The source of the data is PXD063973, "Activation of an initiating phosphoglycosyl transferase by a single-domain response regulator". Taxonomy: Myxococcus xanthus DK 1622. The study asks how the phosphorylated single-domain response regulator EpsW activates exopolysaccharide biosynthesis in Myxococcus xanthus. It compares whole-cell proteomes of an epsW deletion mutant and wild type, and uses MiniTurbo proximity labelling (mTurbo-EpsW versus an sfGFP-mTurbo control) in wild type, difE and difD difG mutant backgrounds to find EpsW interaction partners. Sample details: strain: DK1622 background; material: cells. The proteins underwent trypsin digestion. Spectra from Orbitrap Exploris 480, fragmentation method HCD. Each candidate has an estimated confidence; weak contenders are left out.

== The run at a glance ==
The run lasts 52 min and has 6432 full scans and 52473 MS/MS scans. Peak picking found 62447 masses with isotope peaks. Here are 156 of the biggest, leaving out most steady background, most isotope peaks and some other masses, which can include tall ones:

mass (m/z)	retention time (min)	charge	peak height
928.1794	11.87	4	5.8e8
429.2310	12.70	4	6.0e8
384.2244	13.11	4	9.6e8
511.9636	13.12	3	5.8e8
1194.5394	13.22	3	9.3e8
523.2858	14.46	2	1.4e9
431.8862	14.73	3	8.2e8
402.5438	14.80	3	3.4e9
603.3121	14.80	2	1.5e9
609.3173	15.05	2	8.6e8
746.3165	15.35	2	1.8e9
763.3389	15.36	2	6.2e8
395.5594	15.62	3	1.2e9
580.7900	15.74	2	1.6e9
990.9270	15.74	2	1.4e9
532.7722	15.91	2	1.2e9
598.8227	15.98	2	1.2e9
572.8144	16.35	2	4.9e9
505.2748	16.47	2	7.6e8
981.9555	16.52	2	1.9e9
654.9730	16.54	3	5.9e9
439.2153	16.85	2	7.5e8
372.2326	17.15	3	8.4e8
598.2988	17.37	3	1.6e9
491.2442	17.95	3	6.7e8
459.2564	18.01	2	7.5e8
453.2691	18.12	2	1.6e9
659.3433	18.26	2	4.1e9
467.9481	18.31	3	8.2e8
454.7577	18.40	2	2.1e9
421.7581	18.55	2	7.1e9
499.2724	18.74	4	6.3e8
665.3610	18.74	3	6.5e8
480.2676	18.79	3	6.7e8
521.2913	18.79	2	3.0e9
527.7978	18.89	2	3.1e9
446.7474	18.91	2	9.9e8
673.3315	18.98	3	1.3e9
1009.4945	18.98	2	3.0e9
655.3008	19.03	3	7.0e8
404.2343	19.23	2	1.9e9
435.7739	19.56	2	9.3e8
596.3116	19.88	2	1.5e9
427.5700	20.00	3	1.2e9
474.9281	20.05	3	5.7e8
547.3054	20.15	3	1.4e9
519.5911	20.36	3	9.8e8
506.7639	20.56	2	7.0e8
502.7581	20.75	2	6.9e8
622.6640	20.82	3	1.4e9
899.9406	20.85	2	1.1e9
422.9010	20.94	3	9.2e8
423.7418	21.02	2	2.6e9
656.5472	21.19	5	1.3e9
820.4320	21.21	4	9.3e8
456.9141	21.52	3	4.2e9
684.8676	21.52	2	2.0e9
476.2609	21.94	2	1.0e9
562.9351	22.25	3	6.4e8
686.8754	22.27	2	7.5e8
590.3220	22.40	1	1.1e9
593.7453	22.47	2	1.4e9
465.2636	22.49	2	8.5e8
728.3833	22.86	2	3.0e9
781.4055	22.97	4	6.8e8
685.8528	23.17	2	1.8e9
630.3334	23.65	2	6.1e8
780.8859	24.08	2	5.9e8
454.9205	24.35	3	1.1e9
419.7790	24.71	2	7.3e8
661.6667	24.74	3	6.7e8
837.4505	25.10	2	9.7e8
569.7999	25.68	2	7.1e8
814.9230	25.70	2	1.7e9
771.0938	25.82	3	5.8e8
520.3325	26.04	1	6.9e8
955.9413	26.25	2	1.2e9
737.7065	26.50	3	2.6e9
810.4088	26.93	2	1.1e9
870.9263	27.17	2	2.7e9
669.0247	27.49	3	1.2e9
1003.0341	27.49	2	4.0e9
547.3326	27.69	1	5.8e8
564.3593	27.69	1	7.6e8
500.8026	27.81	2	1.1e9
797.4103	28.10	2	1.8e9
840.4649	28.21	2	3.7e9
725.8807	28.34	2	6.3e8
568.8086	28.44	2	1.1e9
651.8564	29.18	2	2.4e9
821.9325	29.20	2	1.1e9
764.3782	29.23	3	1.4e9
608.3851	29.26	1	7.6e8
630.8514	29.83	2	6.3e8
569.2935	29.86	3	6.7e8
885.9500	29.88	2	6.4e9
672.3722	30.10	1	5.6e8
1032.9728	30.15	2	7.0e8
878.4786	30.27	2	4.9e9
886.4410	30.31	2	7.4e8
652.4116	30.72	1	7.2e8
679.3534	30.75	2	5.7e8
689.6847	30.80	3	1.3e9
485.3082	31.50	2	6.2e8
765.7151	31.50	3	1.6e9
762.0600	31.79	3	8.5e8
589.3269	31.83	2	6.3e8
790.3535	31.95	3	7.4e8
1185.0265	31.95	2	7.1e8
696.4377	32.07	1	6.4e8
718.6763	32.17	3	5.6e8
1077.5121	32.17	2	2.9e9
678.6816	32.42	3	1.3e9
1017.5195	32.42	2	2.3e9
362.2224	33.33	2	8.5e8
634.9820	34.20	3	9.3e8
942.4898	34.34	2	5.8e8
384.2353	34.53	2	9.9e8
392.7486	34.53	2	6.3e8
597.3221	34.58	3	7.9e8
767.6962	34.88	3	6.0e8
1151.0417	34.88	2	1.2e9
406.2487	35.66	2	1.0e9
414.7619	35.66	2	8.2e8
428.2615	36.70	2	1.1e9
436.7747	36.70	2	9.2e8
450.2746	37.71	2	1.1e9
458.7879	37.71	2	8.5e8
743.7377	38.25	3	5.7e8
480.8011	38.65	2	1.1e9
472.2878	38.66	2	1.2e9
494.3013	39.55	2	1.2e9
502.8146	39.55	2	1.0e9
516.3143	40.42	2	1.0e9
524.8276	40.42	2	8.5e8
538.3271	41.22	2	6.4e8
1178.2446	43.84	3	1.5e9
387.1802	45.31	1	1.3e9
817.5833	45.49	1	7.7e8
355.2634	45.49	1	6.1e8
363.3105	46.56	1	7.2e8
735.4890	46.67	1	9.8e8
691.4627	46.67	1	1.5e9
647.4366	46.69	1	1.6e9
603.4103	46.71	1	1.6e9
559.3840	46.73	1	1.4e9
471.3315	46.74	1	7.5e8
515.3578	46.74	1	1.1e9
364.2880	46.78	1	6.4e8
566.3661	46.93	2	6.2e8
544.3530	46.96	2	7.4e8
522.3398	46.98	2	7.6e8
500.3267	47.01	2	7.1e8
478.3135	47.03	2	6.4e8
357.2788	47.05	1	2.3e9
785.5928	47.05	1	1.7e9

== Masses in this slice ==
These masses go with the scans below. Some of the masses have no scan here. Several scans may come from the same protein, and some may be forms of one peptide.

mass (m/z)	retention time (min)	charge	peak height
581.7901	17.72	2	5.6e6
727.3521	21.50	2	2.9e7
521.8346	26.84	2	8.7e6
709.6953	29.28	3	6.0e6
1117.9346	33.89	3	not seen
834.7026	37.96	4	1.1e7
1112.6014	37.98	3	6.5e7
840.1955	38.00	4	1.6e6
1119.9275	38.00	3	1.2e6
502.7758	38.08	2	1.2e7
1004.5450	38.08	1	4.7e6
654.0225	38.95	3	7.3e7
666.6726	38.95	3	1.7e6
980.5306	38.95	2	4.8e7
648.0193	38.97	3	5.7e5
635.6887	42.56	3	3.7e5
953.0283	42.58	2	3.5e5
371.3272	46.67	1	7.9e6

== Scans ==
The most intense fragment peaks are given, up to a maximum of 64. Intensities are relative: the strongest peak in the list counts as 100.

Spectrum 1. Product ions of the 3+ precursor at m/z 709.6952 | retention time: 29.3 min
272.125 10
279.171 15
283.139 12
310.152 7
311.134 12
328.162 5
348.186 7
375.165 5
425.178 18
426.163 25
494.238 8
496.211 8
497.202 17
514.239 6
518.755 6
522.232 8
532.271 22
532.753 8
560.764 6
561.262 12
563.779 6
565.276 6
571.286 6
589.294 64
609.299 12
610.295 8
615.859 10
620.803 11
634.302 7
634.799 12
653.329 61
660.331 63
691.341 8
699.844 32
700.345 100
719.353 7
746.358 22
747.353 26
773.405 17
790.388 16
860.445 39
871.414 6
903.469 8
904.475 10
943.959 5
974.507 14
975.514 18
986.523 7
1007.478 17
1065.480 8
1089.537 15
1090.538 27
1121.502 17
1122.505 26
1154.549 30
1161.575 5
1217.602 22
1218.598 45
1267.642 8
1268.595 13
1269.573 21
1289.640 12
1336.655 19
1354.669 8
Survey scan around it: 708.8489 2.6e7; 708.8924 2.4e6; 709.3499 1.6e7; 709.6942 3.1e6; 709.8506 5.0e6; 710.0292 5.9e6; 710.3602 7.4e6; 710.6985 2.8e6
Ion assignments: {"348.186": "y4", "532.271": "y6", "589.294": "y7", "660.331": "y8", "773.405": "y9", "860.445": "y10", "272.125": "b3", "1007.478": "b10", "1154.549": "b11", "1267.642": "b12", "1354.669": "b13", "571.286": "y7-H2O", "1289.640": "y14-NH3", "1336.655": "b13-H2O"}
Shortlist:
1. GVDLEVHAGEFISIAGPSGSGK - 90%
Protein: ABC transporter, ATP-binding protein (MXAN_2430, Q1D9M3)

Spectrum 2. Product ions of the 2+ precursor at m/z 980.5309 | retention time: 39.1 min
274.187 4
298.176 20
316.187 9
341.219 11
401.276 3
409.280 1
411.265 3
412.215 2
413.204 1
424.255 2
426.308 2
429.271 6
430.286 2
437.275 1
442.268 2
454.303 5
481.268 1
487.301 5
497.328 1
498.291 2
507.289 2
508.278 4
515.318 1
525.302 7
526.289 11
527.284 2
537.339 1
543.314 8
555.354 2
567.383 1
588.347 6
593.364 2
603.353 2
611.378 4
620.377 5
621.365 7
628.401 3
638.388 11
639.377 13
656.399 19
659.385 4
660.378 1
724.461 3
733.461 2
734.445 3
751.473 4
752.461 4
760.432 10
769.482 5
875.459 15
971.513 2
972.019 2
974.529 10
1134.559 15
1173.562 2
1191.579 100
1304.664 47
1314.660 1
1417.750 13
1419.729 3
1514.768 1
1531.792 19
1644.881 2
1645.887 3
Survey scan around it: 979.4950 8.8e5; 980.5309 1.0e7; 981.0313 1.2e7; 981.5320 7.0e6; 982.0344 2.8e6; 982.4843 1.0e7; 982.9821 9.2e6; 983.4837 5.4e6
Ion assignments: {"274.187": "y2", "487.301": "y5", "588.347": "y6", "659.385": "y7", "760.432": "y8", "875.459": "y9", "974.529": "y10", "1134.559": "y11", "1191.579": "y12", "1304.664": "y13", "1417.750": "y14", "1531.792": "y15", "1644.881": "y16", "316.187": "b3", "429.271": "b4", "543.314": "b5", "656.399": "b6", "769.482": "b7", "1173.562": "y12-H2O", "1514.768": "y15-NH3", "298.176": "b3-H2O", "411.265": "b4-H2O", "525.302": "b5-H2O", "526.289": "b5-NH3", "638.388": "b6-H2O", "639.377": "b6-NH3", "751.473": "b7-H2O", "752.461": "b7-NH3", "401.276": "a4", "515.318": "a5", "628.401": "a6", "972.019": "precursor-NH3^2", "341.219": "int. LLN", "442.268": "int. TLLN", "454.303": "int. LLNL", "1645.887": "y16 iso1"}
Shortlist:
1. TTLLNLIGC[+57.0215]VDTATGGVVR - 99%
Protein: ABC transporter, ATP-binding protein (MXAN_2430, Q1D9M3)

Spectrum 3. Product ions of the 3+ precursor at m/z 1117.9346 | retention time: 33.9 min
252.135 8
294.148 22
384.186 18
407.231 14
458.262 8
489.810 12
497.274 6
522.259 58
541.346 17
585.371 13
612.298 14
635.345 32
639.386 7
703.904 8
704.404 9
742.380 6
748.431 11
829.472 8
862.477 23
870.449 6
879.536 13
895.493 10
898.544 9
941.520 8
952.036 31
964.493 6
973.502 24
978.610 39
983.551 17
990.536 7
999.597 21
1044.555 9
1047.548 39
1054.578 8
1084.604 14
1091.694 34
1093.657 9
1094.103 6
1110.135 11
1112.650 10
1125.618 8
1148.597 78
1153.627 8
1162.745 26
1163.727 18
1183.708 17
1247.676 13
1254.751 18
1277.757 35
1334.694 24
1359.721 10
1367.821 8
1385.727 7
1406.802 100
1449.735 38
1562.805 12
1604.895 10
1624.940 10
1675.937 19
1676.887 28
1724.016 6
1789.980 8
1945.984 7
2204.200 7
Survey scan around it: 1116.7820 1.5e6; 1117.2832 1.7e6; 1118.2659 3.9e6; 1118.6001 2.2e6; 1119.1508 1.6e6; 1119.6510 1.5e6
Ion assignments: {"294.148": "y2", "407.231": "y3", "522.259": "y4", "635.345": "y5", "748.431": "y6", "862.477": "y7", "990.536": "y8", "1047.548": "y9", "1148.597": "y10", "1247.676": "y11", "1334.694": "y12", "1449.735": "y13", "1562.805": "y14", "1945.984": "y18", "973.502": "y18^2", "541.346": "b5", "879.536": "b8", "978.610": "b9", "489.810": "b9^2", "1091.694": "b10", "1162.745": "b11", "1277.757": "b12", "639.386": "b12^2", "1406.802": "b13", "703.904": "b13^2", "1604.895": "b15", "1675.937": "b16", "1789.980": "b17", "895.493": "b17^2", "952.036": "b18^2", "2204.200": "b21", "458.262": "y4-CH4SO", "983.551": "y9-CH4SO", "1084.604": "y10-CH4SO", "1385.727": "y13-CH4SO", "964.493": "y18-H2O^2", "829.472": "b16-H2O^2", "1044.555": "b20-NH3^2", "1094.103": "b21-NH3^2", "384.186": "int. PTAN", "497.274": "int. PTANL", "612.298": "int. PTANLD", "704.404": "b13^2 iso1"}
Shortlist:
1. ALVTRPQLVLADEPTANLDSVTGQNIIDLM[+15.9949]K - 99%
Protein: ABC transporter, ATP-binding protein (MXAN_2430, Q1D9M3)

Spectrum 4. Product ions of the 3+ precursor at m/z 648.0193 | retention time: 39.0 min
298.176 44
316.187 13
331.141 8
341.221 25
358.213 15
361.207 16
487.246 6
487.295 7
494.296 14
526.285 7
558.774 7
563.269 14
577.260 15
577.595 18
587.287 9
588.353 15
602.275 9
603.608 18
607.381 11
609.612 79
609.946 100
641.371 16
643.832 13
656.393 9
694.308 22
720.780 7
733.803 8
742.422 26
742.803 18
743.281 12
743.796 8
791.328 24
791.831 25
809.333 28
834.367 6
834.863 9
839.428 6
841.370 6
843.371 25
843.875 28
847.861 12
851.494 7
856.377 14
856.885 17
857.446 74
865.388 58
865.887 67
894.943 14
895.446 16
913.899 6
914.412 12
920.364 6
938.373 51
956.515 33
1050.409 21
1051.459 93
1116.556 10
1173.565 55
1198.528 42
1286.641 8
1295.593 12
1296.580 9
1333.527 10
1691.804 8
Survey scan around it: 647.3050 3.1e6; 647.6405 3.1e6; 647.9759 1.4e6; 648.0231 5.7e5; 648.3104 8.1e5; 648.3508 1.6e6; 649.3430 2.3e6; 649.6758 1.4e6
Ion assignments: {"487.295": "y5", "588.353": "y6", "742.422": "y8", "857.446": "y9", "956.515": "y10", "1116.556": "y11", "558.774": "y11^2", "1173.565": "y12", "587.287": "y12^2", "1286.641": "y13", "643.832": "y13^2", "316.187": "b3", "656.393": "b6", "641.371": "y7-H2O", "839.428": "y9-H2O", "298.176": "b3-H2O", "526.285": "b5-NH3", "331.141": "int. IGC[+57.0215]", "341.221": "int. LLN"}
Shortlist:
1. TTLLNLIGC[+57.0215]VDT[-18.0106]ATGGVVR - 50%
2. TTLLNLIGC[+57.0215]VDTAT[-18.0106]GGVVR - 30%
3. none of these - 20%
Protein: ABC transporter, ATP-binding protein (MXAN_2430, Q1D9M3), if the peptide is right

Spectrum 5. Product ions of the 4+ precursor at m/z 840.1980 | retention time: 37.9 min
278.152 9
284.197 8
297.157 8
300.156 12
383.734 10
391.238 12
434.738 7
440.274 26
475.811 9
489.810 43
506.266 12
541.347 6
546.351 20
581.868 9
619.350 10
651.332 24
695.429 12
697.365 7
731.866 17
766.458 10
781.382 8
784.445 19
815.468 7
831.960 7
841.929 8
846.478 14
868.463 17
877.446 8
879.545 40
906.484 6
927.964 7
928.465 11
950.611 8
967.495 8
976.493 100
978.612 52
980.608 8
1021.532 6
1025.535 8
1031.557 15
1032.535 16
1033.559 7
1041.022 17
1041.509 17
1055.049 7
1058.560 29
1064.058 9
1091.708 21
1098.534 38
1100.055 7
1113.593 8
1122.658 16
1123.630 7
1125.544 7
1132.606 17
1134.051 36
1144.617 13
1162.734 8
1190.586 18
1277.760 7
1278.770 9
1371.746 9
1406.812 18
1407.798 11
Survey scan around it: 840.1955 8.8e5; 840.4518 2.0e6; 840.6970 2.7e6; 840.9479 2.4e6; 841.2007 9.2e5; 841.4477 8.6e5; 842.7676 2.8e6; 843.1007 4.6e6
Against scan 3, this peptide measures about 5.98 Da heavier. Recurring here: scan 3's b5, b8, b9, b9^2, b11, b12 and b13. Moved by the same mass, divided by the ion's charge: scan 3's y18^2 to 976.493.
Ion assignments: {"278.152": "y2", "391.238": "y3", "506.266": "y4", "619.350": "y5", "846.478": "y7", "1031.557": "y9", "1132.606": "y10", "841.929": "y15^2", "877.446": "y16^2", "927.964": "y17^2", "976.493": "y18^2", "1041.022": "y19^2", "1098.534": "y20^2", "1134.051": "y21^2", "1190.586": "y22^2", "1025.535": "y28^3", "1058.560": "y29^3", "284.197": "b3", "541.347": "b5", "766.458": "b7", "383.734": "b7^2", "879.545": "b8", "440.274": "b8^2", "978.612": "b9", "489.810": "b9^2", "546.351": "b10^2", "1162.734": "b11", "581.868": "b11^2", "1277.760": "b12", "1406.812": "b13", "1064.058": "b20^2", "1113.593": "b21^2", "967.495": "y18-H2O^2", "1125.544": "y21-NH3^2", "1055.049": "b20-H2O^2", "950.611": "a9", "300.156": "int. LAD", "928.465": "y17^2 iso1", "1278.770": "b12 iso1"}
Shortlist:
1. ALVTRPQLVLADEPTANLDSVTGQNIIDLMK with a sodium ion in place of a proton (+21.982 Da) (unlocalised) - 90%
Protein: ABC transporter, ATP-binding protein (MXAN_2430, Q1D9M3)

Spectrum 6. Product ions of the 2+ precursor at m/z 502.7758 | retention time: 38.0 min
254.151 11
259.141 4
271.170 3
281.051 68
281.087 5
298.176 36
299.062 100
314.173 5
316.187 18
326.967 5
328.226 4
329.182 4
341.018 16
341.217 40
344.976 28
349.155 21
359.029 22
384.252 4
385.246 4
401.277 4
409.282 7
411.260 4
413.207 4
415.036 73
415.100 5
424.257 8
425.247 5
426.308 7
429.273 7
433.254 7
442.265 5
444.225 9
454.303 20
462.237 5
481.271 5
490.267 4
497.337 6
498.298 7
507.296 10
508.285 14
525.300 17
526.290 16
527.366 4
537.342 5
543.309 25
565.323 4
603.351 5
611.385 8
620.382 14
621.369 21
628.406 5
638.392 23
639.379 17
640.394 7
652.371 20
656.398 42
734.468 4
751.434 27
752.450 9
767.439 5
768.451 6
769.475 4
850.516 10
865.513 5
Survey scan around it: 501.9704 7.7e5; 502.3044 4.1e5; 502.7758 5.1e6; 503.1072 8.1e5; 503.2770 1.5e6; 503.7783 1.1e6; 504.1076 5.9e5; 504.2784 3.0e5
Relative to scan 2, the neutral mass is about 955.51 Da lighter. Shared peaks include that scan's b3, b4, b5, b6 and b7. Shifted by that mass: scan 2's y13 to 349.155 (y3 here), y14 to 462.237 (y4 here).
Ion assignments: {"349.155": "y3", "462.237": "y4", "316.187": "b3", "429.273": "b4", "543.309": "b5", "656.398": "b6", "769.475": "b7", "444.225": "y4-H2O", "298.176": "b3-H2O", "411.260": "b4-H2O", "525.300": "b5-H2O", "526.290": "b5-NH3", "638.392": "b6-H2O", "639.379": "b6-NH3", "752.450": "b7-NH3", "401.277": "a4", "628.406": "a6", "341.217": "int. LLN", "442.265": "int. TLLN", "454.303": "int. LLNL"}
Shortlist:
1. TTLLNLIGC[+57.0215] - 98%
Protein: ABC transporter, ATP-binding protein (MXAN_2430, Q1D9M3)

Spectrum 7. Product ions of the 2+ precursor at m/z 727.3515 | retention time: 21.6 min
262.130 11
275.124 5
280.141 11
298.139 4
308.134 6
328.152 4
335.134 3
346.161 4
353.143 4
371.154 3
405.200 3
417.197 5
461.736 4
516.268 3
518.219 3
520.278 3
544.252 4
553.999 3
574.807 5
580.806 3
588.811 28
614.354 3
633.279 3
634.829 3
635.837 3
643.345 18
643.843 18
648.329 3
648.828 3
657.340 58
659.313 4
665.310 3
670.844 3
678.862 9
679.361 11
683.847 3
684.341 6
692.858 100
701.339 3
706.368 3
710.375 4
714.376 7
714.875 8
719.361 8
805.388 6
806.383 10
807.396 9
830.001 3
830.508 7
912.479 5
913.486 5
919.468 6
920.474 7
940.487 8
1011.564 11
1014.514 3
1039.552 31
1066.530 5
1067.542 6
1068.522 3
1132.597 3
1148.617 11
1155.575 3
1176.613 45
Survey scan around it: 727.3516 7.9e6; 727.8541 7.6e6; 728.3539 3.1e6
Ion assignments: {"805.388": "y7", "371.154": "b4-H2O", "518.219": "b5-H2O"}
Shortlist:
1. EGTTFIFSTHDAK - 60%
2. none of these - 40%
Protein: ABC transporter, ATP-binding protein (MXAN_2430, Q1D9M3), if the peptide is right

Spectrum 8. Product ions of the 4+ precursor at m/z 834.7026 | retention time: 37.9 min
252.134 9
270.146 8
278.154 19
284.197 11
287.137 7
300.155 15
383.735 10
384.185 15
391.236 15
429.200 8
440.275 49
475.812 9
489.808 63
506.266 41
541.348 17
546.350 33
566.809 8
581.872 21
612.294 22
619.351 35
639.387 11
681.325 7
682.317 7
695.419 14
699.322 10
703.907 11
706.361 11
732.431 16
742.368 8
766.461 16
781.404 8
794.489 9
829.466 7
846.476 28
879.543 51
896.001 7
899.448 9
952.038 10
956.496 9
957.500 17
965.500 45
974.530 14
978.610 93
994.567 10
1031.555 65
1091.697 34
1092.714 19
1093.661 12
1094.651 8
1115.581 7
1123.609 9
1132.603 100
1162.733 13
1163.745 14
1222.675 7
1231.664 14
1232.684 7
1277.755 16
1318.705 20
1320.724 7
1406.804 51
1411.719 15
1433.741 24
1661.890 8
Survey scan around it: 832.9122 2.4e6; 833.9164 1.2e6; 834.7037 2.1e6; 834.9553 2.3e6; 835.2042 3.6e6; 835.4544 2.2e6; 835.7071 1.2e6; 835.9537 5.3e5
Against scan 3, the neutral mass is about 16.00 Da lighter. The peaks in common include that scan's b9^2, b10, b11, b12, b12^2, b13, b13^2 and b18^2. Moved by the same mass: scan 3's y2 to 278.154, y3 to 391.236, y4 to 506.266, y5 to 619.351, y6 to 732.431.
Ion assignments: {"278.154": "y2", "391.236": "y3", "506.266": "y4", "619.351": "y5", "732.431": "y6", "846.476": "y7", "974.530": "y8", "1031.555": "y9", "1132.603": "y10", "566.809": "y10^2", "1231.664": "y11", "1318.705": "y12", "1433.741": "y13", "965.500": "y18^2", "284.197": "b3", "541.348": "b5", "766.461": "b7", "383.735": "b7^2", "879.543": "b8", "440.275": "b8^2", "978.610": "b9", "489.808": "b9^2", "1091.697": "b10", "546.350": "b10^2", "1162.733": "b11", "581.872": "b11^2", "1277.755": "b12", "639.387": "b12^2", "1406.804": "b13", "703.907": "b13^2", "952.038": "b18^2", "957.500": "y8-NH3", "1115.581": "y10-NH3", "956.496": "y18-H2O^2", "829.466": "b16-H2O^2", "252.134": "int. PTA-H2O", "270.146": "int. PTA", "287.137": "int. TAN", "300.155": "int. LAD", "384.185": "int. PTAN", "429.200": "int. LADE", "1163.745": "b11 iso1"}
Shortlist:
1. ALVTRPQLVLADEPTANLDSVTGQNIIDLMK - 99%
Protein: ABC transporter, ATP-binding protein (MXAN_2430, Q1D9M3)

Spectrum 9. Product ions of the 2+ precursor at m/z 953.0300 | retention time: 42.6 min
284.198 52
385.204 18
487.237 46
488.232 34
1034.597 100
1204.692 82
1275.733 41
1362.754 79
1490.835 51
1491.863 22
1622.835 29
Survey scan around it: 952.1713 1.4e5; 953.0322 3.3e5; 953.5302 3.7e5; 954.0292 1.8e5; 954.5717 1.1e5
Ion assignments: {"1034.597": "y10", "1204.692": "y12", "1275.733": "y13", "1362.754": "y14", "1490.835": "y16", "284.198": "b3"}
Shortlist:
1. ALVMGASAGLGYAIAEALVK - 90%
Protein: Oxidoreductase, short chain dehydrogenase/reductase family (MXAN_0915, Q1DDU7)

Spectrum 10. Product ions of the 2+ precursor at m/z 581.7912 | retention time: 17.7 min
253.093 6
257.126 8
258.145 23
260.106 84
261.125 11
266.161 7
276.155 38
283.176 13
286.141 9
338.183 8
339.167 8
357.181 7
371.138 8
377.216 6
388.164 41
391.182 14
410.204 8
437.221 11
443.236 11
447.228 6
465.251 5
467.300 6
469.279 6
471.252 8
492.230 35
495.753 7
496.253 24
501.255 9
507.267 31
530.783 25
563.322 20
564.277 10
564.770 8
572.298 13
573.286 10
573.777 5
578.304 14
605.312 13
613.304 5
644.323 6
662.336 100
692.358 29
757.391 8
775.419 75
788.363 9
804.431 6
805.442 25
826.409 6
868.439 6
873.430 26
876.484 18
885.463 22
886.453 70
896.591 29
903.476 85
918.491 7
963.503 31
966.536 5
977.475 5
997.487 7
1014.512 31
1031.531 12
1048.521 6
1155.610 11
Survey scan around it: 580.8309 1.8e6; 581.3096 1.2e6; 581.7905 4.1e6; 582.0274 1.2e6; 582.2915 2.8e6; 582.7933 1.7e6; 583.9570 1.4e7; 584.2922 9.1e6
Ion assignments: {"276.155": "y2", "391.182": "y3", "492.230": "y4", "605.312": "y5", "662.336": "y6", "775.419": "y7", "903.476": "y8", "1031.531": "y9", "260.106": "b2", "388.164": "b3", "258.145": "y2-H2O", "644.323": "y6-H2O", "885.463": "y8-H2O", "886.453": "y8-NH3", "443.236": "y8-H2O^2", "1014.512": "y9-NH3", "507.267": "y9-H2O^2", "371.138": "b3-NH3", "257.126": "int. QQ"}
Shortlist:
1. MQQLGLTDEK - 99%
Protein: Oxidoreductase, short chain dehydrogenase/reductase family (MXAN_0915, Q1DDU7)
Further peaks fit a co-eluting peptide: TPSALESVTTR, charge 2, m/z 581.31; its peaks: b3 286.141, y3 377.216, y6 692.358, y7 805.442, y8 876.484

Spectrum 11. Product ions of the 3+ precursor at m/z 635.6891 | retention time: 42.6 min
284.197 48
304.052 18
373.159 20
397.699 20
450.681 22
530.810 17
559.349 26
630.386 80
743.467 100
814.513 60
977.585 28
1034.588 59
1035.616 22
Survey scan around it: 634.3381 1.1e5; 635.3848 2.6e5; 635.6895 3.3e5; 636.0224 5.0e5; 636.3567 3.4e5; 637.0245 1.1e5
Ion assignments: {"559.349": "y5", "630.386": "y6", "743.467": "y7", "814.513": "y8", "977.585": "y9", "1034.588": "y10", "284.197": "b3"}
Shortlist:
1. ALVMGASAGLGYAIAEALVK - 90%
Protein: Oxidoreductase, short chain dehydrogenase/reductase family (MXAN_0915, Q1DDU7)

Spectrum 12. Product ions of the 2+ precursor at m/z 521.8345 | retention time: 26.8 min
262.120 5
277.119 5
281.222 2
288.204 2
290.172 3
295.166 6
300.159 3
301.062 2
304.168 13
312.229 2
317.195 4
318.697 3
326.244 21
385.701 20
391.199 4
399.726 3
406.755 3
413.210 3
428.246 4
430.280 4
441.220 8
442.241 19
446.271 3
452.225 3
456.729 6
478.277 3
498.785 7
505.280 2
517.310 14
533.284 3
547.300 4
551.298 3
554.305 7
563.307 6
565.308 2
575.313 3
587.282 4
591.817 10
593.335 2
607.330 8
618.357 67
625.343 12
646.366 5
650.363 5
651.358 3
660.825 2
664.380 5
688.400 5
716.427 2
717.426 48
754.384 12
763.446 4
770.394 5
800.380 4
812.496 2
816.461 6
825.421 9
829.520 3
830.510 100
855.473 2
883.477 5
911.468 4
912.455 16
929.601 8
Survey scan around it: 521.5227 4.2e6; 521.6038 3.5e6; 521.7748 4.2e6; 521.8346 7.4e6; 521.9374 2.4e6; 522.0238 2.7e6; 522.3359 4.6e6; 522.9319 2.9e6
Ion assignments: {"317.195": "y3", "430.280": "y4", "517.310": "y5", "618.357": "y6", "717.426": "y7", "830.510": "y8", "326.244": "b3", "812.496": "y8-H2O", "406.755": "y8-H2O^2", "312.229": "int. VLV"}
Shortlist:
1. IVLVTSLAAR - 99%
Protein: Oxidoreductase, short chain dehydrogenase/reductase family (MXAN_0915, Q1DDU7)
Further peaks fit a co-eluting peptide: IGAVHSVVFGGFSAEALHER, charge 4, m/z 521.52; its peaks: y3 441.220, b5 478.277, y4 554.305, b6 565.308, y5 625.343, b7 664.380, y6 754.384, b8 763.446, y7 825.421, y8 912.455

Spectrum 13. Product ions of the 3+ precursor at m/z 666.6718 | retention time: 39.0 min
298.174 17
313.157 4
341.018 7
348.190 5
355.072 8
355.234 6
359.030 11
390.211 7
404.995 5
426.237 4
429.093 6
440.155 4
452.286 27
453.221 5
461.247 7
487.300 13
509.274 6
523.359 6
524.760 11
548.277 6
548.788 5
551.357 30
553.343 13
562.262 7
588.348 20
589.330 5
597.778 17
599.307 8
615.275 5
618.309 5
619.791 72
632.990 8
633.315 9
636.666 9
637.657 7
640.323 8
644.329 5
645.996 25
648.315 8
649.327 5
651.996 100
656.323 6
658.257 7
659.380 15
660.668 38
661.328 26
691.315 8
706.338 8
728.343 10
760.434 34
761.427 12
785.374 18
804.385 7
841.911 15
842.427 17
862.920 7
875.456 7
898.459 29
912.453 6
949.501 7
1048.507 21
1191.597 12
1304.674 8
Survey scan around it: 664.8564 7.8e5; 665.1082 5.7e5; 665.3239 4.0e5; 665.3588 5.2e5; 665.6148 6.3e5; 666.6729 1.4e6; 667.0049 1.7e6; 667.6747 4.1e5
Ion assignments: no ion series assigned
Shortlist: unassigned

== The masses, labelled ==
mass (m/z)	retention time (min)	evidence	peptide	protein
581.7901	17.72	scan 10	MQQLGLTDEK	Oxidoreductase, short chain dehydrogenase/reductase family (Q1DDU7)
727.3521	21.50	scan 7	EGTTFIFSTHDAK (uncertain)	ABC transporter, ATP-binding protein (Q1D9M3), if the peptide is right
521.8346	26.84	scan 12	IVLVTSLAAR	Oxidoreductase, short chain dehydrogenase/reductase family (Q1DDU7)
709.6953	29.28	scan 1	GVDLEVHAGEFISIAGPSGSGK	ABC transporter, ATP-binding protein (Q1D9M3)
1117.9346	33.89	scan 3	ALVTRPQLVLADEPTANLDSVTGQNIIDLM[+15.9949]K	ABC transporter, ATP-binding protein (Q1D9M3)
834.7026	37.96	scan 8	ALVTRPQLVLADEPTANLDSVTGQNIIDLMK	ABC transporter, ATP-binding protein (Q1D9M3)
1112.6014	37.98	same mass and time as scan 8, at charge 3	ALVTRPQLVLADEPTANLDSVTGQNIIDLMK	ABC transporter, ATP-binding protein (Q1D9M3)
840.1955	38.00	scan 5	ALVTRPQLVLADEPTANLDSVTGQNIIDLMK with a sodium ion in place of a proton (+21.982 Da); the site is not settled	ABC transporter, ATP-binding protein (Q1D9M3)
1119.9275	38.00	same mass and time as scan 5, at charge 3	ALVTRPQLVLADEPTANLDSVTGQNIIDLMK with a sodium ion in place of a proton (+21.982 Da); the site is not settled	ABC transporter, ATP-binding protein (Q1D9M3)
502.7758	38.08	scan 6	TTLLNLIGC[+57.0215]	ABC transporter, ATP-binding protein (Q1D9M3)
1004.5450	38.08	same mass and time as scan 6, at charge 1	TTLLNLIGC[+57.0215]	ABC transporter, ATP-binding protein (Q1D9M3)
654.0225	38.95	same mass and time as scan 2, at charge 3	TTLLNLIGC[+57.0215]VDTATGGVVR	ABC transporter, ATP-binding protein (Q1D9M3)
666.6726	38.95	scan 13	unknown	-
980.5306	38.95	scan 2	TTLLNLIGC[+57.0215]VDTATGGVVR	ABC transporter, ATP-binding protein (Q1D9M3)
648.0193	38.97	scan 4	TTLLNLIGC[+57.0215]VDT[-18.0106]ATGGVVR (only a guess)	ABC transporter, ATP-binding protein (Q1D9M3), if the peptide is right
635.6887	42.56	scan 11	ALVMGASAGLGYAIAEALVK	Oxidoreductase, short chain dehydrogenase/reductase family (Q1DDU7)
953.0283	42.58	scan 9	ALVMGASAGLGYAIAEALVK	Oxidoreductase, short chain dehydrogenase/reductase family (Q1DDU7)
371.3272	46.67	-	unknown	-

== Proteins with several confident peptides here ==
- Scans 1, 2, 3, 5, 6 and 8: 4 peptides of ABC transporter, ATP-binding protein (MXAN_2430, Q1D9M3). These scans cover residues 32-72 and 165-195 of its 247 residues. Scans 4 and 7 may belong here too.
- Scans 9, 10, 11 and 12: 3 peptides of Oxidoreductase, short chain dehydrogenase/reductase family (MXAN_0915, Q1DDU7). These scans cover residues 10-29, 134-143 and 190-199 of its 245 residues.